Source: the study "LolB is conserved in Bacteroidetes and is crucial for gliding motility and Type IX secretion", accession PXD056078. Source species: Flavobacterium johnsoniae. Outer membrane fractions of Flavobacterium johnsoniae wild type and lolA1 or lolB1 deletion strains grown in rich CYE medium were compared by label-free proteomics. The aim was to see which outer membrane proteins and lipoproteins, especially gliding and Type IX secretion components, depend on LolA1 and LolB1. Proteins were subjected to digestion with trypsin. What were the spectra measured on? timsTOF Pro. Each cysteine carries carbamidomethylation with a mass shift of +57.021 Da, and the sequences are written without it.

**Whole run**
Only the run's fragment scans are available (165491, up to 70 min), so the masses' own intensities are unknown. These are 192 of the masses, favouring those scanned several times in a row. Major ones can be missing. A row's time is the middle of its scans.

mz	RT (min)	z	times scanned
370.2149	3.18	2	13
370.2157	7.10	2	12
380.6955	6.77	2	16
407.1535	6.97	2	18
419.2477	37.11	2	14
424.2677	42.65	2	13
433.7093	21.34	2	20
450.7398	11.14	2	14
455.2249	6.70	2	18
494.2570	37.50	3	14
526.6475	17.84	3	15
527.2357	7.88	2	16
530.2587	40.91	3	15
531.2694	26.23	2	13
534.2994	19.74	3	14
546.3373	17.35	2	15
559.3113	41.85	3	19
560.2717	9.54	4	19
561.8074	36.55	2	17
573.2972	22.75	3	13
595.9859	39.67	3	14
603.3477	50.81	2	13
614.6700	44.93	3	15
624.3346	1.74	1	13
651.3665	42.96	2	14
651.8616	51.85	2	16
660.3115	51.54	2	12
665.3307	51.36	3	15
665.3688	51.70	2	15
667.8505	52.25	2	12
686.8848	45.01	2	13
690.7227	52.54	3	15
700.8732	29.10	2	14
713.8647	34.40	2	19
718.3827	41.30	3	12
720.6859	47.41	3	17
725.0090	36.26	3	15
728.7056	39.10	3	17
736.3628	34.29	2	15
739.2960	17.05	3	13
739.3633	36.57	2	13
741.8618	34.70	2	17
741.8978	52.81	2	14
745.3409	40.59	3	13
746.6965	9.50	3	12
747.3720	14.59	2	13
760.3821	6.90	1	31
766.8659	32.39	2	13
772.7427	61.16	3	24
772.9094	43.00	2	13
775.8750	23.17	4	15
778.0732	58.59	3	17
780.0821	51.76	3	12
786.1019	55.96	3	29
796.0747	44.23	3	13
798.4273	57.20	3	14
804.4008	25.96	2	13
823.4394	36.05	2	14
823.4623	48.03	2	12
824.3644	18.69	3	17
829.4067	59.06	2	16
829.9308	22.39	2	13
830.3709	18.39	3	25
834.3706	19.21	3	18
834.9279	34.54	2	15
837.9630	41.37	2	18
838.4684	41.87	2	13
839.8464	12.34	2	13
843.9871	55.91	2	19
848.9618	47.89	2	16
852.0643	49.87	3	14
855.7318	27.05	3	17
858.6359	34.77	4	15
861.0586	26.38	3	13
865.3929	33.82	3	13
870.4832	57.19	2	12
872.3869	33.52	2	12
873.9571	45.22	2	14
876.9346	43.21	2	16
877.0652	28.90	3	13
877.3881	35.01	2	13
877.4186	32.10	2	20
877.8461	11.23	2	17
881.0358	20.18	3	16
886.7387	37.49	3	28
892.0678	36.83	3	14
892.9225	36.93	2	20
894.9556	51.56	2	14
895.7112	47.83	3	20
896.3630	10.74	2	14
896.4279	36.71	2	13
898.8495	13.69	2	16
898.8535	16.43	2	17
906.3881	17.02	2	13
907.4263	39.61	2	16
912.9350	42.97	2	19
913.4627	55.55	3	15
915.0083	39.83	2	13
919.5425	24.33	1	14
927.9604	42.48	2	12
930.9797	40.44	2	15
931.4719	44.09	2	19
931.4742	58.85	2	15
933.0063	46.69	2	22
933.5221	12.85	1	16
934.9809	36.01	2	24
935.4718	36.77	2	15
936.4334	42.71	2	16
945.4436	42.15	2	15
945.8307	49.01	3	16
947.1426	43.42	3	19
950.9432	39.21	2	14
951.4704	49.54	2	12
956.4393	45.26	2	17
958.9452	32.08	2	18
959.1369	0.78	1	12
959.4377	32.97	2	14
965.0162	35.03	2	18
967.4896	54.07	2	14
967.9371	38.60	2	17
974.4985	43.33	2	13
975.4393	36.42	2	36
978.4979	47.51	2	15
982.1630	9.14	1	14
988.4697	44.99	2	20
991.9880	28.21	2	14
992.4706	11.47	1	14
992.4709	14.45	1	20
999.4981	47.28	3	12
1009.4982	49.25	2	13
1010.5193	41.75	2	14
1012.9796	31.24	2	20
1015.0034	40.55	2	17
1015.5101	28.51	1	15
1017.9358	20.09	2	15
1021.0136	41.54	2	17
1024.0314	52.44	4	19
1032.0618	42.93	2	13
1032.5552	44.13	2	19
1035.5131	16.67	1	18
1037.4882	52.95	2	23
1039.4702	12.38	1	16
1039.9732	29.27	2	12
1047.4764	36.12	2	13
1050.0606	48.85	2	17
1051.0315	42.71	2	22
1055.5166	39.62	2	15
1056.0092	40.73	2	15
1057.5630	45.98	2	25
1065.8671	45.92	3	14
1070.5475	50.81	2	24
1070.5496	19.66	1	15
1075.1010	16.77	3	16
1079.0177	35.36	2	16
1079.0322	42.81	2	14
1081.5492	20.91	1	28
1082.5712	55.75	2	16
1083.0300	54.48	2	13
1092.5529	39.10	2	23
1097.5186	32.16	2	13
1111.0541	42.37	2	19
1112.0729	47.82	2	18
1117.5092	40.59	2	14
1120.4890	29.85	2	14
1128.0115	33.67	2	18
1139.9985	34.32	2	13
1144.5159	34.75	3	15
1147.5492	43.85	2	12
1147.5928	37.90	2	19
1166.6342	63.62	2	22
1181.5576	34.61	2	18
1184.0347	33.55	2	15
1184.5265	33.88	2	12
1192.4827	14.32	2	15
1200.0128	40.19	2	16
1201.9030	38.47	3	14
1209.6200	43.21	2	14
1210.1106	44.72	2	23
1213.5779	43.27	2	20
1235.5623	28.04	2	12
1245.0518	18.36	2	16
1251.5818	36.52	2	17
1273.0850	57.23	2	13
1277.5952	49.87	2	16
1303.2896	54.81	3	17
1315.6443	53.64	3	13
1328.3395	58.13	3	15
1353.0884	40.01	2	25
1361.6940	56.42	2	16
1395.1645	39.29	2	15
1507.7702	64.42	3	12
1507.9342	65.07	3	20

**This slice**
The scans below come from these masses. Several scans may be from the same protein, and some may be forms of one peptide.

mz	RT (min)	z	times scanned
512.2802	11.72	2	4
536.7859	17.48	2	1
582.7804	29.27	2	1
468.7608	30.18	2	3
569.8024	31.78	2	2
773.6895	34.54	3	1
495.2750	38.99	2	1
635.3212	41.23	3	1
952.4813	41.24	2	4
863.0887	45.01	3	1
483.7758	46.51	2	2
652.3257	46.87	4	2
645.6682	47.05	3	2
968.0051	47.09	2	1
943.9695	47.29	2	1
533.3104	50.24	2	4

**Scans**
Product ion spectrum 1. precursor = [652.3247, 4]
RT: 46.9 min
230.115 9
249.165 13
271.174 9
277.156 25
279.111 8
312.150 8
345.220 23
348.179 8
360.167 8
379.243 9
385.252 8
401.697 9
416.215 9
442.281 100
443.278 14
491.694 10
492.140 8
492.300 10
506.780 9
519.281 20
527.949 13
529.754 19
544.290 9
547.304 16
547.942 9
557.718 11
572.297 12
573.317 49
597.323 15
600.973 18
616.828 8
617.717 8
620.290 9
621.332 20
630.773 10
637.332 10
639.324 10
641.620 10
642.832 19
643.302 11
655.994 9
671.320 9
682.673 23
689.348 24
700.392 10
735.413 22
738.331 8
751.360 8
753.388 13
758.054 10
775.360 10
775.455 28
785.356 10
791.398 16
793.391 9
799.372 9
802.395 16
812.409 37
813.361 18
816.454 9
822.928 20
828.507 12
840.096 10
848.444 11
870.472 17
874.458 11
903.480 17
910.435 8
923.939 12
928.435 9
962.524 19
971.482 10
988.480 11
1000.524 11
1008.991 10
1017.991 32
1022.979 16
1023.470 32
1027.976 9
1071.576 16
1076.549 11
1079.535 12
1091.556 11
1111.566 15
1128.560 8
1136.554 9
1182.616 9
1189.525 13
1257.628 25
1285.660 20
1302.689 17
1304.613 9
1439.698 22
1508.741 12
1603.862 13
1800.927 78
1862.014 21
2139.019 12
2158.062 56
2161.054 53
Ranked matches:
- ATYLIDETGKIFHESVNDMPLGR, 90%
Source protein: Thioredoxin peroxidase (SAMN05444388_106147, A0A1M5Q1A2)
What each peak is: y3 = 345.220 | y7++ = 401.697 | int ETGK = 416.215 | y4 = 442.281 | y5 = 573.317 | y16+++ = 600.973 | y6-NH3 = 671.320 | y7-NH3 = 785.356 | y7 = 802.395 | y9 = 988.480 | b18-NH3++ = 1008.991 | y18++ = 1022.979 | y19++ = 1079.535 | y16 = 1800.927 | y19 = 2158.062

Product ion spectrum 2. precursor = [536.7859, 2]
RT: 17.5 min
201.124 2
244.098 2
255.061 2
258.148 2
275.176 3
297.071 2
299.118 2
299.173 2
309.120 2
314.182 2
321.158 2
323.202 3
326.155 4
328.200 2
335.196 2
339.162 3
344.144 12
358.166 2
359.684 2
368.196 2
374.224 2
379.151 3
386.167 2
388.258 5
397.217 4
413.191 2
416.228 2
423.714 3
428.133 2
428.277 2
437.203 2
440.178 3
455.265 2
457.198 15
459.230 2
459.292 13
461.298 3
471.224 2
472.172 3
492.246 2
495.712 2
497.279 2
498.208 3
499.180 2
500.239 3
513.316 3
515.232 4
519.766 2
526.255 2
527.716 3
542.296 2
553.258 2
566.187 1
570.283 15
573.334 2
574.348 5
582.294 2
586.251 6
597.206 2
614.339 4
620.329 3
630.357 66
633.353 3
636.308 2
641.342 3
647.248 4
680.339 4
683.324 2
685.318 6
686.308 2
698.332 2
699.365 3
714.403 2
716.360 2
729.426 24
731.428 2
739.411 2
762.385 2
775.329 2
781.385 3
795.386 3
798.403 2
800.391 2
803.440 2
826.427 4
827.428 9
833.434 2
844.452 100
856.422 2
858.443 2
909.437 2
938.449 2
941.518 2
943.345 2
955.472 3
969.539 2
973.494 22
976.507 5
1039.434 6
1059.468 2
Ranked matches:
- VEDVGNAIQK, 99%
Source protein: Methionine aminopeptidase (map, A0A1M5FWJ4)
What each peak is: a2 = 201.124 | y2-NH3 = 258.148 | y2 = 275.176 | int NAI = 299.173 | b3 = 344.144 | int DVGN = 386.167 | y3 = 388.258 | y4 = 459.292 | b5 = 500.239 | y5 = 573.334 | y6 = 630.357 | b7 = 685.318 | y7 = 729.426 | b8-NH3 = 781.385 | b8 = 798.403 | y8-H2O = 826.427 | y8-NH3 = 827.428 | y8 = 844.452 | b9-NH3 = 909.437 | y9-H2O = 955.472 | y9 = 973.494

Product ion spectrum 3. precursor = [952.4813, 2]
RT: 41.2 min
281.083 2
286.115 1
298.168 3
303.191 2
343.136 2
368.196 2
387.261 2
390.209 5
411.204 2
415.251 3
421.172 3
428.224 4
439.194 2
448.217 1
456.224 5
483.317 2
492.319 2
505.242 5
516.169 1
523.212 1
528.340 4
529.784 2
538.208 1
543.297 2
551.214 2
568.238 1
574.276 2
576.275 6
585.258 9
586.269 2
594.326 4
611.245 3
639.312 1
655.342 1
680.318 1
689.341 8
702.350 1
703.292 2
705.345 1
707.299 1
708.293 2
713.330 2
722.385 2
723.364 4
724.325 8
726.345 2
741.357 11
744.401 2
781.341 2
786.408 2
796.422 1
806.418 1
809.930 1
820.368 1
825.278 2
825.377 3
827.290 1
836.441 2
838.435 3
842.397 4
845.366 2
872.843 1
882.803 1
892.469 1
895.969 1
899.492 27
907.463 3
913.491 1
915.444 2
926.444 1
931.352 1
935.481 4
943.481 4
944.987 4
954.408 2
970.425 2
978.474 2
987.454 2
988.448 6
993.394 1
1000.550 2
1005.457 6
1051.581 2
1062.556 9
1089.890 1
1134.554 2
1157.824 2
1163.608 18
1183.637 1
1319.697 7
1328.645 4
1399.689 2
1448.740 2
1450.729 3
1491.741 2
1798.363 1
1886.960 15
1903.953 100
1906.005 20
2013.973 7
Ranked matches:
- NNGGIEGVTYPILADTNR, 99%
Source protein: Thioredoxin peroxidase (SAMN05444388_106147, A0A1M5Q1A2)
What each peak is: b3 = 286.115 | b4 = 343.136 | y3 = 390.209 | a5 = 428.224 | b5-NH3 = 439.194 | b5 = 456.224 | y4 = 505.242 | b6-NH3 = 568.238 | y5 = 576.275 | b6 = 585.258 | b8-NH3 = 724.325 | b8 = 741.357 | y15++ = 809.930 | b9-NH3 = 825.377 | y16++ = 838.435 | b9 = 842.397 | y8 = 899.492 | parent-H2O++ = 943.481 | b10-H2O = 987.454 | b10-NH3 = 988.448 | b10 = 1005.457 | y9 = 1062.556 | y10 = 1163.608 | y12 = 1319.697 | y13 = 1448.740 | parent = 1903.953
Probably mixed in: TTLVLDQNLANQGSFGVK, 2+, precursor 953.01. Ions: b5 = 528.340 | y6 = 594.326 | y7 = 722.385 | y9 = 907.463 | b11 = 1183.637

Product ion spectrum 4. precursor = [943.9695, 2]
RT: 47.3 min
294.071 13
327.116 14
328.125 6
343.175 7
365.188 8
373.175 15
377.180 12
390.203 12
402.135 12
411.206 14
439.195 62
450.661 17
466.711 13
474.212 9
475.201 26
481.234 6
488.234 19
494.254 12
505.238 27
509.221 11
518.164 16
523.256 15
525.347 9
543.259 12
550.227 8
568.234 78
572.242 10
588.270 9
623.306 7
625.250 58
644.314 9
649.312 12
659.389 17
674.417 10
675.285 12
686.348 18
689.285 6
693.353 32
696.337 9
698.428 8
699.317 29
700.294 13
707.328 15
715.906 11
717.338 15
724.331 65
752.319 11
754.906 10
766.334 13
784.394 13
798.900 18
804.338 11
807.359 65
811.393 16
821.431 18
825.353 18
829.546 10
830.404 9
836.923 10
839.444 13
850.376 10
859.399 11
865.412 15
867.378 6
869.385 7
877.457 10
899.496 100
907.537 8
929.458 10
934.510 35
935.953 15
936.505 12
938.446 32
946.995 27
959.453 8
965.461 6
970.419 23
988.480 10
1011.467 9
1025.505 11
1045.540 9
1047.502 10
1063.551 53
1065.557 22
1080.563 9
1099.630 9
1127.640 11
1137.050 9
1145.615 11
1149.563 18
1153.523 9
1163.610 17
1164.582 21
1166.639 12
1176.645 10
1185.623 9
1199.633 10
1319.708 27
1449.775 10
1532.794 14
Ranked matches:
- N(-17.03)NGGIEGVTYPILADTNR, 20%
- NN(-17.03)GGIEGVTYPILADTNR, 20%
Localization is not certain.
Source protein: Thioredoxin peroxidase (SAMN05444388_106147, A0A1M5Q1A2), if the peptide is right
What each peak is (top candidate): y3 = 390.203 | b5 = 439.195 | y4 = 505.238 | b6-H2O = 550.227 | b6 = 568.234 | b7 = 625.250 | a8 = 696.337 | b8 = 724.331 | b9-H2O = 807.359 | y8 = 899.496 | b10-H2O = 970.419 | y9-NH3 = 1045.540 | y10-H2O = 1145.615 | y10 = 1163.610 | y12 = 1319.708

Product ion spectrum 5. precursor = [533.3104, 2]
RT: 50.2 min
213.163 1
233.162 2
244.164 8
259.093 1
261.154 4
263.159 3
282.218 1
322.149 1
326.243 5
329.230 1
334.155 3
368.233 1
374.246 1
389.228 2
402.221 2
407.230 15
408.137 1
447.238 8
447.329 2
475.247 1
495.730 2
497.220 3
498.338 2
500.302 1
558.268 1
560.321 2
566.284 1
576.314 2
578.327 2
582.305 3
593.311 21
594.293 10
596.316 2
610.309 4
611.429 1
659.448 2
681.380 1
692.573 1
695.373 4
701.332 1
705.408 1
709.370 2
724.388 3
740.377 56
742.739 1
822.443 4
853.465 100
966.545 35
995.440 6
Ranked matches:
- VLLFWYPK, 99%
Source protein: Thioredoxin peroxidase (SAMN05444388_106147, A0A1M5Q1A2)
What each peak is: b2 = 213.163 | y2 = 244.164 | b3 = 326.243 | int FW = 334.155 | int LLF = 374.246 | y3 = 407.230 | int LFW = 447.238 | int FWY = 497.220 | int LLFW = 560.321 | y4 = 593.311 | y5 = 740.377 | b6 = 822.443 | y6 = 853.465 | y7 = 966.545

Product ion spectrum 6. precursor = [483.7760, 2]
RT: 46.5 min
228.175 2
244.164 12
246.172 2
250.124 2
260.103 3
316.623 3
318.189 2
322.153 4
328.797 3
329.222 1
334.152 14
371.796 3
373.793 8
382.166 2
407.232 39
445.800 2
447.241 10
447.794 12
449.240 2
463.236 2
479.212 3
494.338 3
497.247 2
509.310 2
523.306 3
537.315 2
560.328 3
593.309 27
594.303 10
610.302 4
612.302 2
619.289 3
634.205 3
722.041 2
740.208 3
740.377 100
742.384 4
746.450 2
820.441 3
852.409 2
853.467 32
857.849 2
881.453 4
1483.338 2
Relative to scan 5, the neutral mass is about 99.07 Da lighter. Recurring here: scan 5's y2, y3, y4, y5 and y6.
Ranked matches:
- LLFWYPK, 99%
Source protein: Thioredoxin peroxidase (SAMN05444388_106147, A0A1M5Q1A2)
What each peak is: y2 = 244.164 | y3 = 407.232 | int LFW = 447.241 | b4 = 560.328 | y4 = 593.309 | int LFWY = 610.302 | y5 = 740.377 | b6 = 820.441 | y6 = 853.467

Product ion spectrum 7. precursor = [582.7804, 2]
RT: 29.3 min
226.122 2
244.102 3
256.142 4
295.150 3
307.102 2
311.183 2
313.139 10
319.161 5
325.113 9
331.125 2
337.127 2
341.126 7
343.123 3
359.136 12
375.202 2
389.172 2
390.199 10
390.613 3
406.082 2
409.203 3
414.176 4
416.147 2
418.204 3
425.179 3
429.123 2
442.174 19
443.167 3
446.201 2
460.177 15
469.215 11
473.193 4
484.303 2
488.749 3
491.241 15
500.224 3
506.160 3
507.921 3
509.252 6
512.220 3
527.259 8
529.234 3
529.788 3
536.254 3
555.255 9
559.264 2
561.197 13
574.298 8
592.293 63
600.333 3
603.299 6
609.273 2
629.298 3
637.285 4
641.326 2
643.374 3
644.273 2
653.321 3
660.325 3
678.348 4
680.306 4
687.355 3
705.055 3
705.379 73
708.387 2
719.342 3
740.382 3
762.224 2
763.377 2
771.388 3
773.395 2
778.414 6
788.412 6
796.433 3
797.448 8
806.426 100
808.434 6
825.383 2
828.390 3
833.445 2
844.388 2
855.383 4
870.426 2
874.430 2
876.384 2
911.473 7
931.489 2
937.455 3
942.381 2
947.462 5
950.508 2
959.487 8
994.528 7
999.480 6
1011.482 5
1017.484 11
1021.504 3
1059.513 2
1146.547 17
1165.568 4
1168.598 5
Ranked matches:
- DGWTITTADGK, 99%
Source protein: Methionine aminopeptidase (map, A0A1M5FWJ4)
What each peak is: y3 = 319.161 | b3-H2O = 341.126 | b3 = 359.136 | y4 = 390.199 | b4-H2O = 442.174 | b4 = 460.177 | y5 = 491.241 | b5-H2O = 555.255 | y6 = 592.293 | y7 = 705.379 | y8-H2O = 788.412 | y8 = 806.426 | b8-H2O = 828.390

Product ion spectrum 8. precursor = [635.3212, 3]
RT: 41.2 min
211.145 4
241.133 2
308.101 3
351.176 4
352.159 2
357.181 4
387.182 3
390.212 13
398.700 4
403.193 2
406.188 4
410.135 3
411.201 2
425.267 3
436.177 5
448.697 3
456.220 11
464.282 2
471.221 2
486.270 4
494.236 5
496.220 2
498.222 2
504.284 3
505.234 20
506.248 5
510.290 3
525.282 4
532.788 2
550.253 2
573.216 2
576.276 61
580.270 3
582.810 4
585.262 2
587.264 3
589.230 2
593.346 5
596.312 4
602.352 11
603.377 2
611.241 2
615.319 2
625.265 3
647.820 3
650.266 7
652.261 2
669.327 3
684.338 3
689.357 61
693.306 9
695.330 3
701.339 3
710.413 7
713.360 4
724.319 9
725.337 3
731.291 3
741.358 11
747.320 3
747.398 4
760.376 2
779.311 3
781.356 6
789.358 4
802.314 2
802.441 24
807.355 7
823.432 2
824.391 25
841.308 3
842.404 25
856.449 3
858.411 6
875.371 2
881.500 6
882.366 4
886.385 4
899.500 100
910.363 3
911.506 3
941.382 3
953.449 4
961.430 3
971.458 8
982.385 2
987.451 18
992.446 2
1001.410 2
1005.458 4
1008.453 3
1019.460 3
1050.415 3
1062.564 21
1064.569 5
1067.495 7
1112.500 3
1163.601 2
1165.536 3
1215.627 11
The same neutral mass as scan 3, at another charge and at about the same time. The peaks in common include scan 3's b9, b10, y3, y4, y5, y8, y9 and y10.
Ranked matches:
- NNGGIEGVTYPILADTNR, 99%
Source protein: Thioredoxin peroxidase (SAMN05444388_106147, A0A1M5Q1A2)
What each peak is: int PI = 211.145 | y3 = 390.212 | b5 = 456.220 | y4 = 505.234 | int PILAD = 510.290 | y5 = 576.276 | b6 = 585.262 | b7-NH3 = 625.265 | y6 = 689.357 | a8 = 713.360 | b8-NH3 = 724.319 | b8 = 741.358 | y7 = 802.441 | b9-H2O = 824.391 | b9 = 842.404 | y8-H2O = 881.500 | y8 = 899.500 | b10-H2O = 987.451 | b10 = 1005.458 | y9 = 1062.564 | y10 = 1163.601

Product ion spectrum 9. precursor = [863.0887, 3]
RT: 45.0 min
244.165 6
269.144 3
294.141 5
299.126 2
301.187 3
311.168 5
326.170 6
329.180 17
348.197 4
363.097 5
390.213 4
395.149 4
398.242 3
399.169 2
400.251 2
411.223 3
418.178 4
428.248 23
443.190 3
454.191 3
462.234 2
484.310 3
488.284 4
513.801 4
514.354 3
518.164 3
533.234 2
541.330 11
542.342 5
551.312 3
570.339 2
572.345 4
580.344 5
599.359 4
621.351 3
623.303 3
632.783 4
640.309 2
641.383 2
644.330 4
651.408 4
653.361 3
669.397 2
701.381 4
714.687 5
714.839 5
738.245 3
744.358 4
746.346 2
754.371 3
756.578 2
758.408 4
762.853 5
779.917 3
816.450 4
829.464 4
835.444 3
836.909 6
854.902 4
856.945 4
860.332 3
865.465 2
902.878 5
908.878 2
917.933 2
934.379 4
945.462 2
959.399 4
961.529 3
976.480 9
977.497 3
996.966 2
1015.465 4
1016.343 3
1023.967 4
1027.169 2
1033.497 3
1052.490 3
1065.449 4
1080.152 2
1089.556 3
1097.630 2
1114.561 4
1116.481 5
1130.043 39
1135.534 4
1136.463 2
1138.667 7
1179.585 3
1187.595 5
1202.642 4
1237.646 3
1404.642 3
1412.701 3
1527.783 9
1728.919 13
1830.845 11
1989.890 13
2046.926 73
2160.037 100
Ranked matches:
- NTIVIGASCDTNEVHFAWLNTPK, 90%
Source protein: Thioredoxin peroxidase (SAMN05444388_106147, A0A1M5Q1A2)
What each peak is: y2 = 244.165 | a3 = 301.187 | b3-H2O = 311.168 | b3 = 329.180 | int SCD = 363.097 | a4 = 400.251 | b4-NH3 = 411.223 | b4 = 428.248 | b5 = 541.330 | y5 = 572.345 | b6-H2O = 580.344 | b7 = 669.397 | y6 = 758.408 | y7 = 829.464 | y18-NH3++ = 1015.465 | y18++ = 1023.967 | y20++ = 1130.043 | y17 = 1989.890 | y18 = 2046.926 | y19 = 2160.037

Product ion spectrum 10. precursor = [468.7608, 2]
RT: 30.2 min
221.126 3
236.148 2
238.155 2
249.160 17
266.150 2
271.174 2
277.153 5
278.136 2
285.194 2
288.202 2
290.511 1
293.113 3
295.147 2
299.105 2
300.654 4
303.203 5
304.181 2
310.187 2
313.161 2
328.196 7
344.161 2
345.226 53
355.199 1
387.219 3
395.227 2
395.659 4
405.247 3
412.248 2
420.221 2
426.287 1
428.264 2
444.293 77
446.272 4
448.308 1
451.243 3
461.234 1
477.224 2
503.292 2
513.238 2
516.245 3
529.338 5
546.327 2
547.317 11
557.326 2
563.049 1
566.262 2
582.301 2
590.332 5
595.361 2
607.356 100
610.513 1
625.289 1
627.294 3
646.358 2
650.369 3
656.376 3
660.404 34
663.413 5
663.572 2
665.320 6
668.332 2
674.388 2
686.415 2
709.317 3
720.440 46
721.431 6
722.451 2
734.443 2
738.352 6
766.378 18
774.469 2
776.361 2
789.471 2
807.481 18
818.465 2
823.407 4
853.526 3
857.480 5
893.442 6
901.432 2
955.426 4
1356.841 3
Ranked matches:
- ESLYVGIR, 99%
Source protein: Methionine aminopeptidase (map, A0A1M5FWJ4)
What each peak is: int LY-CO = 249.160 | y2-NH3 = 271.174 | int LY = 277.153 | y2 = 288.202 | y5++ = 304.181 | y3-NH3 = 328.196 | y3 = 345.226 | y4 = 444.293 | y5-NH3 = 590.332 | y5 = 607.356 | y6 = 720.440 | y7-H2O = 789.471 | y7 = 807.481

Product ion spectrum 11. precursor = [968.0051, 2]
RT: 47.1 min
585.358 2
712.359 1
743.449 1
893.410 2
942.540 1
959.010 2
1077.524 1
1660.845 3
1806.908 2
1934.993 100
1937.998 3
Ranked matches:
- KFPSIAVDAISEMGDNLK, 60%
Source protein: Thioredoxin peroxidase (SAMN05444388_106147, A0A1M5Q1A2), if the peptide is right
What each peak is: b7 = 743.449 | y8 = 893.410 | parent-H2O++ = 959.010 | y10 = 1077.524 | y17 = 1806.908 | parent = 1934.993

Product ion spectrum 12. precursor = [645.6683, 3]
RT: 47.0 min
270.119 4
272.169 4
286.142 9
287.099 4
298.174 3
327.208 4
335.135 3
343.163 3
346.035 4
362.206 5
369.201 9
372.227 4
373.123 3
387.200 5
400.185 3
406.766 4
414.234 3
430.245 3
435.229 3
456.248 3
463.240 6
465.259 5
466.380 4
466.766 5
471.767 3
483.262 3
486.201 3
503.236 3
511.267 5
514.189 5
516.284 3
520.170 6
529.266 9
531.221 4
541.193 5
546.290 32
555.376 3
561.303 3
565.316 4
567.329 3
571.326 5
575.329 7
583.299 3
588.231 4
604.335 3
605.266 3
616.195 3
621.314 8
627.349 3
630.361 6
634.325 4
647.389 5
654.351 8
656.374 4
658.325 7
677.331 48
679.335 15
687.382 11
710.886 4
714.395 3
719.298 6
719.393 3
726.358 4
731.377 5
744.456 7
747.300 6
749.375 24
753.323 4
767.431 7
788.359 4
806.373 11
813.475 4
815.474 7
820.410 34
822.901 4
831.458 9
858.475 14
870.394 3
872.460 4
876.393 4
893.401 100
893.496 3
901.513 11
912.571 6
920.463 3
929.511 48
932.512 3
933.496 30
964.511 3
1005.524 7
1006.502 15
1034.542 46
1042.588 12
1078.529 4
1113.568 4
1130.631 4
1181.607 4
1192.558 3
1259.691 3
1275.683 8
Ranked matches:
- KFPSIAVDAISEMGDNLK, 90%
Source protein: Thioredoxin peroxidase (SAMN05444388_106147, A0A1M5Q1A2)
What each peak is: int AVD = 286.142 | int GDN = 287.099 | int PSI = 298.174 | int DNL = 343.163 | b7++ = 372.227 | int GDNL = 400.185 | b9++ = 465.259 | y5-NH3 = 529.266 | y5 = 546.290 | b11++ = 565.316 | b6-NH3 = 627.349 | y6 = 677.331 | y7-H2O = 788.359 | y7 = 806.373 | b8 = 858.475 | y8 = 893.401 | a9 = 901.513 | b9 = 929.511 | b10 = 1042.588 | y11 = 1192.558

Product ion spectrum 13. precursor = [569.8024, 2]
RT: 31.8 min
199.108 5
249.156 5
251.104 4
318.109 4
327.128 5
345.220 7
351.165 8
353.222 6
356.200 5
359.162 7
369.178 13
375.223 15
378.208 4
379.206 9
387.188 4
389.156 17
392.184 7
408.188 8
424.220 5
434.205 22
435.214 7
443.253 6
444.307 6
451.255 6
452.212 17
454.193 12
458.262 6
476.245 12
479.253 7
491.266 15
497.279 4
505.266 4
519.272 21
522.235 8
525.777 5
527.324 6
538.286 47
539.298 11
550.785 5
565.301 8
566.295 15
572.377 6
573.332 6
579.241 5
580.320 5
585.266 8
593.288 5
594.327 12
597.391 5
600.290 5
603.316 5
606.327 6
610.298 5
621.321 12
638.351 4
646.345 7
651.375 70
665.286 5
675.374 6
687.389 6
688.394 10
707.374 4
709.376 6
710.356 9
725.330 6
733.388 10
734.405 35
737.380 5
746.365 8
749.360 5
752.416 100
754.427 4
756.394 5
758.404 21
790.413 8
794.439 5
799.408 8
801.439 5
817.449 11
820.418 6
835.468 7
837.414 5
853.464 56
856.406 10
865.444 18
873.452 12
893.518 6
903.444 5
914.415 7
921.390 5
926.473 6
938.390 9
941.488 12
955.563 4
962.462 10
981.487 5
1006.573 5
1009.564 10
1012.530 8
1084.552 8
Ranked matches:
- EGVTTLYLDK, 99%
Source protein: Methionine aminopeptidase (map, A0A1M5FWJ4)
What each peak is: b4-H2O = 369.178 | y3 = 375.223 | b4 = 387.188 | int YLD = 392.184 | int LYLD = 505.266 | y4 = 538.286 | y5 = 651.375 | y6-H2O = 734.405 | b7-H2O = 746.365 | y6 = 752.416 | y7 = 853.464 | y9 = 1009.564

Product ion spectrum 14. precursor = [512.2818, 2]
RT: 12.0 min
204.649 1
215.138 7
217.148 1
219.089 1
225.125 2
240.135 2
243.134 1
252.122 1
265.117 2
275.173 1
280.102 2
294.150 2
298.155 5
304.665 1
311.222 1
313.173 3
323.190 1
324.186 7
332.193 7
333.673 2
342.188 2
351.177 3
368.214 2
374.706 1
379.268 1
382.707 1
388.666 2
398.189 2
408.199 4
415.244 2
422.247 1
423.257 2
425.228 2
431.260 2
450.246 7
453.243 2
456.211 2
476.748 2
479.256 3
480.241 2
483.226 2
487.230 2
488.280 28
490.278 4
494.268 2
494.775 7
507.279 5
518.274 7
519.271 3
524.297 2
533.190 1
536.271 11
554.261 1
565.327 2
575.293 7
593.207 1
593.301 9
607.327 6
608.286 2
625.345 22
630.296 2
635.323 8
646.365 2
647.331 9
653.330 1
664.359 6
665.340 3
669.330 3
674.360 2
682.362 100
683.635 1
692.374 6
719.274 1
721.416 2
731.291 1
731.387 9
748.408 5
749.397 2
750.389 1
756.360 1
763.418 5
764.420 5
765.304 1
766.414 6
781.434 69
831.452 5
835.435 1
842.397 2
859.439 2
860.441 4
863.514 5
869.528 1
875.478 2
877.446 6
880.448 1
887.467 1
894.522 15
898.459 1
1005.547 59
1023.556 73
Ranked matches:
- ELVGHGVGQK, 99%
Source protein: Methionine aminopeptidase (map, A0A1M5FWJ4)
What each peak is: a2 = 215.138 | b2-H2O = 225.125 | b2 = 243.134 | y2 = 275.173 | y6-NH3++ = 304.665 | y6++ = 313.173 | b3-H2O = 324.186 | y3 = 332.193 | int VGHG = 351.177 | y8-NH3++ = 382.707 | y4 = 431.260 | y5 = 488.280 | b5-H2O = 518.274 | b6-H2O = 575.293 | b6 = 593.301 | y6 = 625.345 | y7-NH3 = 665.340 | b7-H2O = 674.360 | y7 = 682.362 | b7 = 692.374 | b8-H2O = 731.387 | b8 = 749.397 | y8-NH3 = 764.420 | y8 = 781.434 | b9-H2O = 859.439 | b9-NH3 = 860.441 | b9 = 877.446 | y9 = 894.522 | parent = 1023.556

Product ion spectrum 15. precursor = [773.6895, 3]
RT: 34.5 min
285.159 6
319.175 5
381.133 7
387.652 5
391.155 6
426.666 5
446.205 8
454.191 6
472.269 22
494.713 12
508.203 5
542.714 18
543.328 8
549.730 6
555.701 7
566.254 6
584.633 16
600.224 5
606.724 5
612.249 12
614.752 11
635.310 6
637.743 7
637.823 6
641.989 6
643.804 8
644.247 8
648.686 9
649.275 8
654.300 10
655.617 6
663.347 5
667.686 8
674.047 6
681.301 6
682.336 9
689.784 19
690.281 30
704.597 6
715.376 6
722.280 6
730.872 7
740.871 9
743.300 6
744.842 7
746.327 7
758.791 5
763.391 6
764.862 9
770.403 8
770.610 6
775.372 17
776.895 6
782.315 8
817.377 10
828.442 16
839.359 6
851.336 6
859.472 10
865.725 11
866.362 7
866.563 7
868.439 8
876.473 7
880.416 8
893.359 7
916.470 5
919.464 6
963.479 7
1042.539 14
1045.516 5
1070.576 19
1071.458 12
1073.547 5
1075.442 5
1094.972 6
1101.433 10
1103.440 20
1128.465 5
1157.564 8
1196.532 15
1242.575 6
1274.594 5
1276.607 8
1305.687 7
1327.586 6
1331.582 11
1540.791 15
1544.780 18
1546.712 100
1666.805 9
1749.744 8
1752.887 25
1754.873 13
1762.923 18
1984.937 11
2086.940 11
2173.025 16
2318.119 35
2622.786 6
Ranked matches:
- NGYHGDHAYSFEIGEVAPEVK, 90%
Source protein: Methionine aminopeptidase (map, A0A1M5FWJ4)
What each peak is: b7++ = 391.155 | b8++ = 426.666 | b4-H2O = 454.191 | y4 = 472.269 | b9++ = 508.203 | b10-H2O++ = 542.714 | b6 = 644.247 | b12++ = 689.784 | b12++ isotope = 690.281 | b13++ = 746.327 | y8 = 828.442 | b15++ = 839.359 | y10 = 1070.576 | y18 = 1984.937

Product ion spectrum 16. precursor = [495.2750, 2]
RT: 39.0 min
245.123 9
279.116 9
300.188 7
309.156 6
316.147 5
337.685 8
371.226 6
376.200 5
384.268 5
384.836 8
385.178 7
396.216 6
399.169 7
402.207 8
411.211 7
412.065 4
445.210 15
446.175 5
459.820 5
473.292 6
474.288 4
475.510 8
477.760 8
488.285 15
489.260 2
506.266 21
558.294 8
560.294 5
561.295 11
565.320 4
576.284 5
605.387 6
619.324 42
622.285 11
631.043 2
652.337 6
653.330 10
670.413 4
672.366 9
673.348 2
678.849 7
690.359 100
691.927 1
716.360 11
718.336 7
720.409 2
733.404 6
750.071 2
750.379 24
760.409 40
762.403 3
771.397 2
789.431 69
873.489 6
Ranked matches:
- SIVAMLEAR, 99%
Source protein: Sugar-phosphate isomerase, RpiB/LacA/LacB family (Fjoh_1019, A5FL61)
What each peak is: b3 = 300.188 | b4 = 371.226 | int AMLE = 445.210 | y4 = 488.285 | y5 = 619.324 | y6 = 690.359 | y7 = 789.431
Probably mixed in: DISLAAWGR, 2+, precursor 494.76. Ions: y4 = 489.260 | y5 = 560.294 | y7 = 760.409 | y8 = 873.489

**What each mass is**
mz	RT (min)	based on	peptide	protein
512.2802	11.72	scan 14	ELVGHGVGQK	map
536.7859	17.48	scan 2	VEDVGNAIQK	map
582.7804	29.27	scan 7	DGWTITTADGK	map
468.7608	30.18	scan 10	ESLYVGIR	map
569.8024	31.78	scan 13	EGVTTLYLDK	map
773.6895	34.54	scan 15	NGYHGDHAYSFEIGEVAPEVK	map
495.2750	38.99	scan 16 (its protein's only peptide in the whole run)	SIVAMLEAR	Sugar-phosphate isomerase, RpiB/LacA/LacB family (A5FL61) (rests on one peptide)
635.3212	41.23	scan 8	NNGGIEGVTYPILADTNR	Thioredoxin peroxidase (A0A1M5Q1A2)
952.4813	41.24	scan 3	NNGGIEGVTYPILADTNR	Thioredoxin peroxidase (A0A1M5Q1A2)
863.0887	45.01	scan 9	NTIVIGASCDTNEVHFAWLNTPK	Thioredoxin peroxidase (A0A1M5Q1A2)
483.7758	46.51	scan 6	LLFWYPK	Thioredoxin peroxidase (A0A1M5Q1A2)
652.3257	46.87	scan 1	ATYLIDETGKIFHESVNDMPLGR	Thioredoxin peroxidase (A0A1M5Q1A2)
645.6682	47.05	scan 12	KFPSIAVDAISEMGDNLK	Thioredoxin peroxidase (A0A1M5Q1A2)
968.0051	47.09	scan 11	KFPSIAVDAISEMGDNLK (uncertain)	Thioredoxin peroxidase (A0A1M5Q1A2), if the peptide is right
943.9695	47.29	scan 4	N(-17.03)NGGIEGVTYPILADTNR (only a guess)	Thioredoxin peroxidase (A0A1M5Q1A2), if the peptide is right
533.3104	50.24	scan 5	VLLFWYPK	Thioredoxin peroxidase (A0A1M5Q1A2)

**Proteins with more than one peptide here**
- Scans 1, 3, 5, 6, 8, 9 and 12: 6 peptides of Thioredoxin peroxidase (SAMN05444388_106147, A0A1M5Q1A2). These scans cover residues 7-24, 38-45, 69-109 and 143-165 of its 212 residues. Scans 4 and 11 may belong here too.
- Scans 2, 7, 10, 13, 14 and 15: 6 peptides of Methionine aminopeptidase (map, A0A1M5FWJ4). These scans cover residues 41-50, 108-128, 136-143, 151-160, 172-181 and 224-234 of its 280 residues.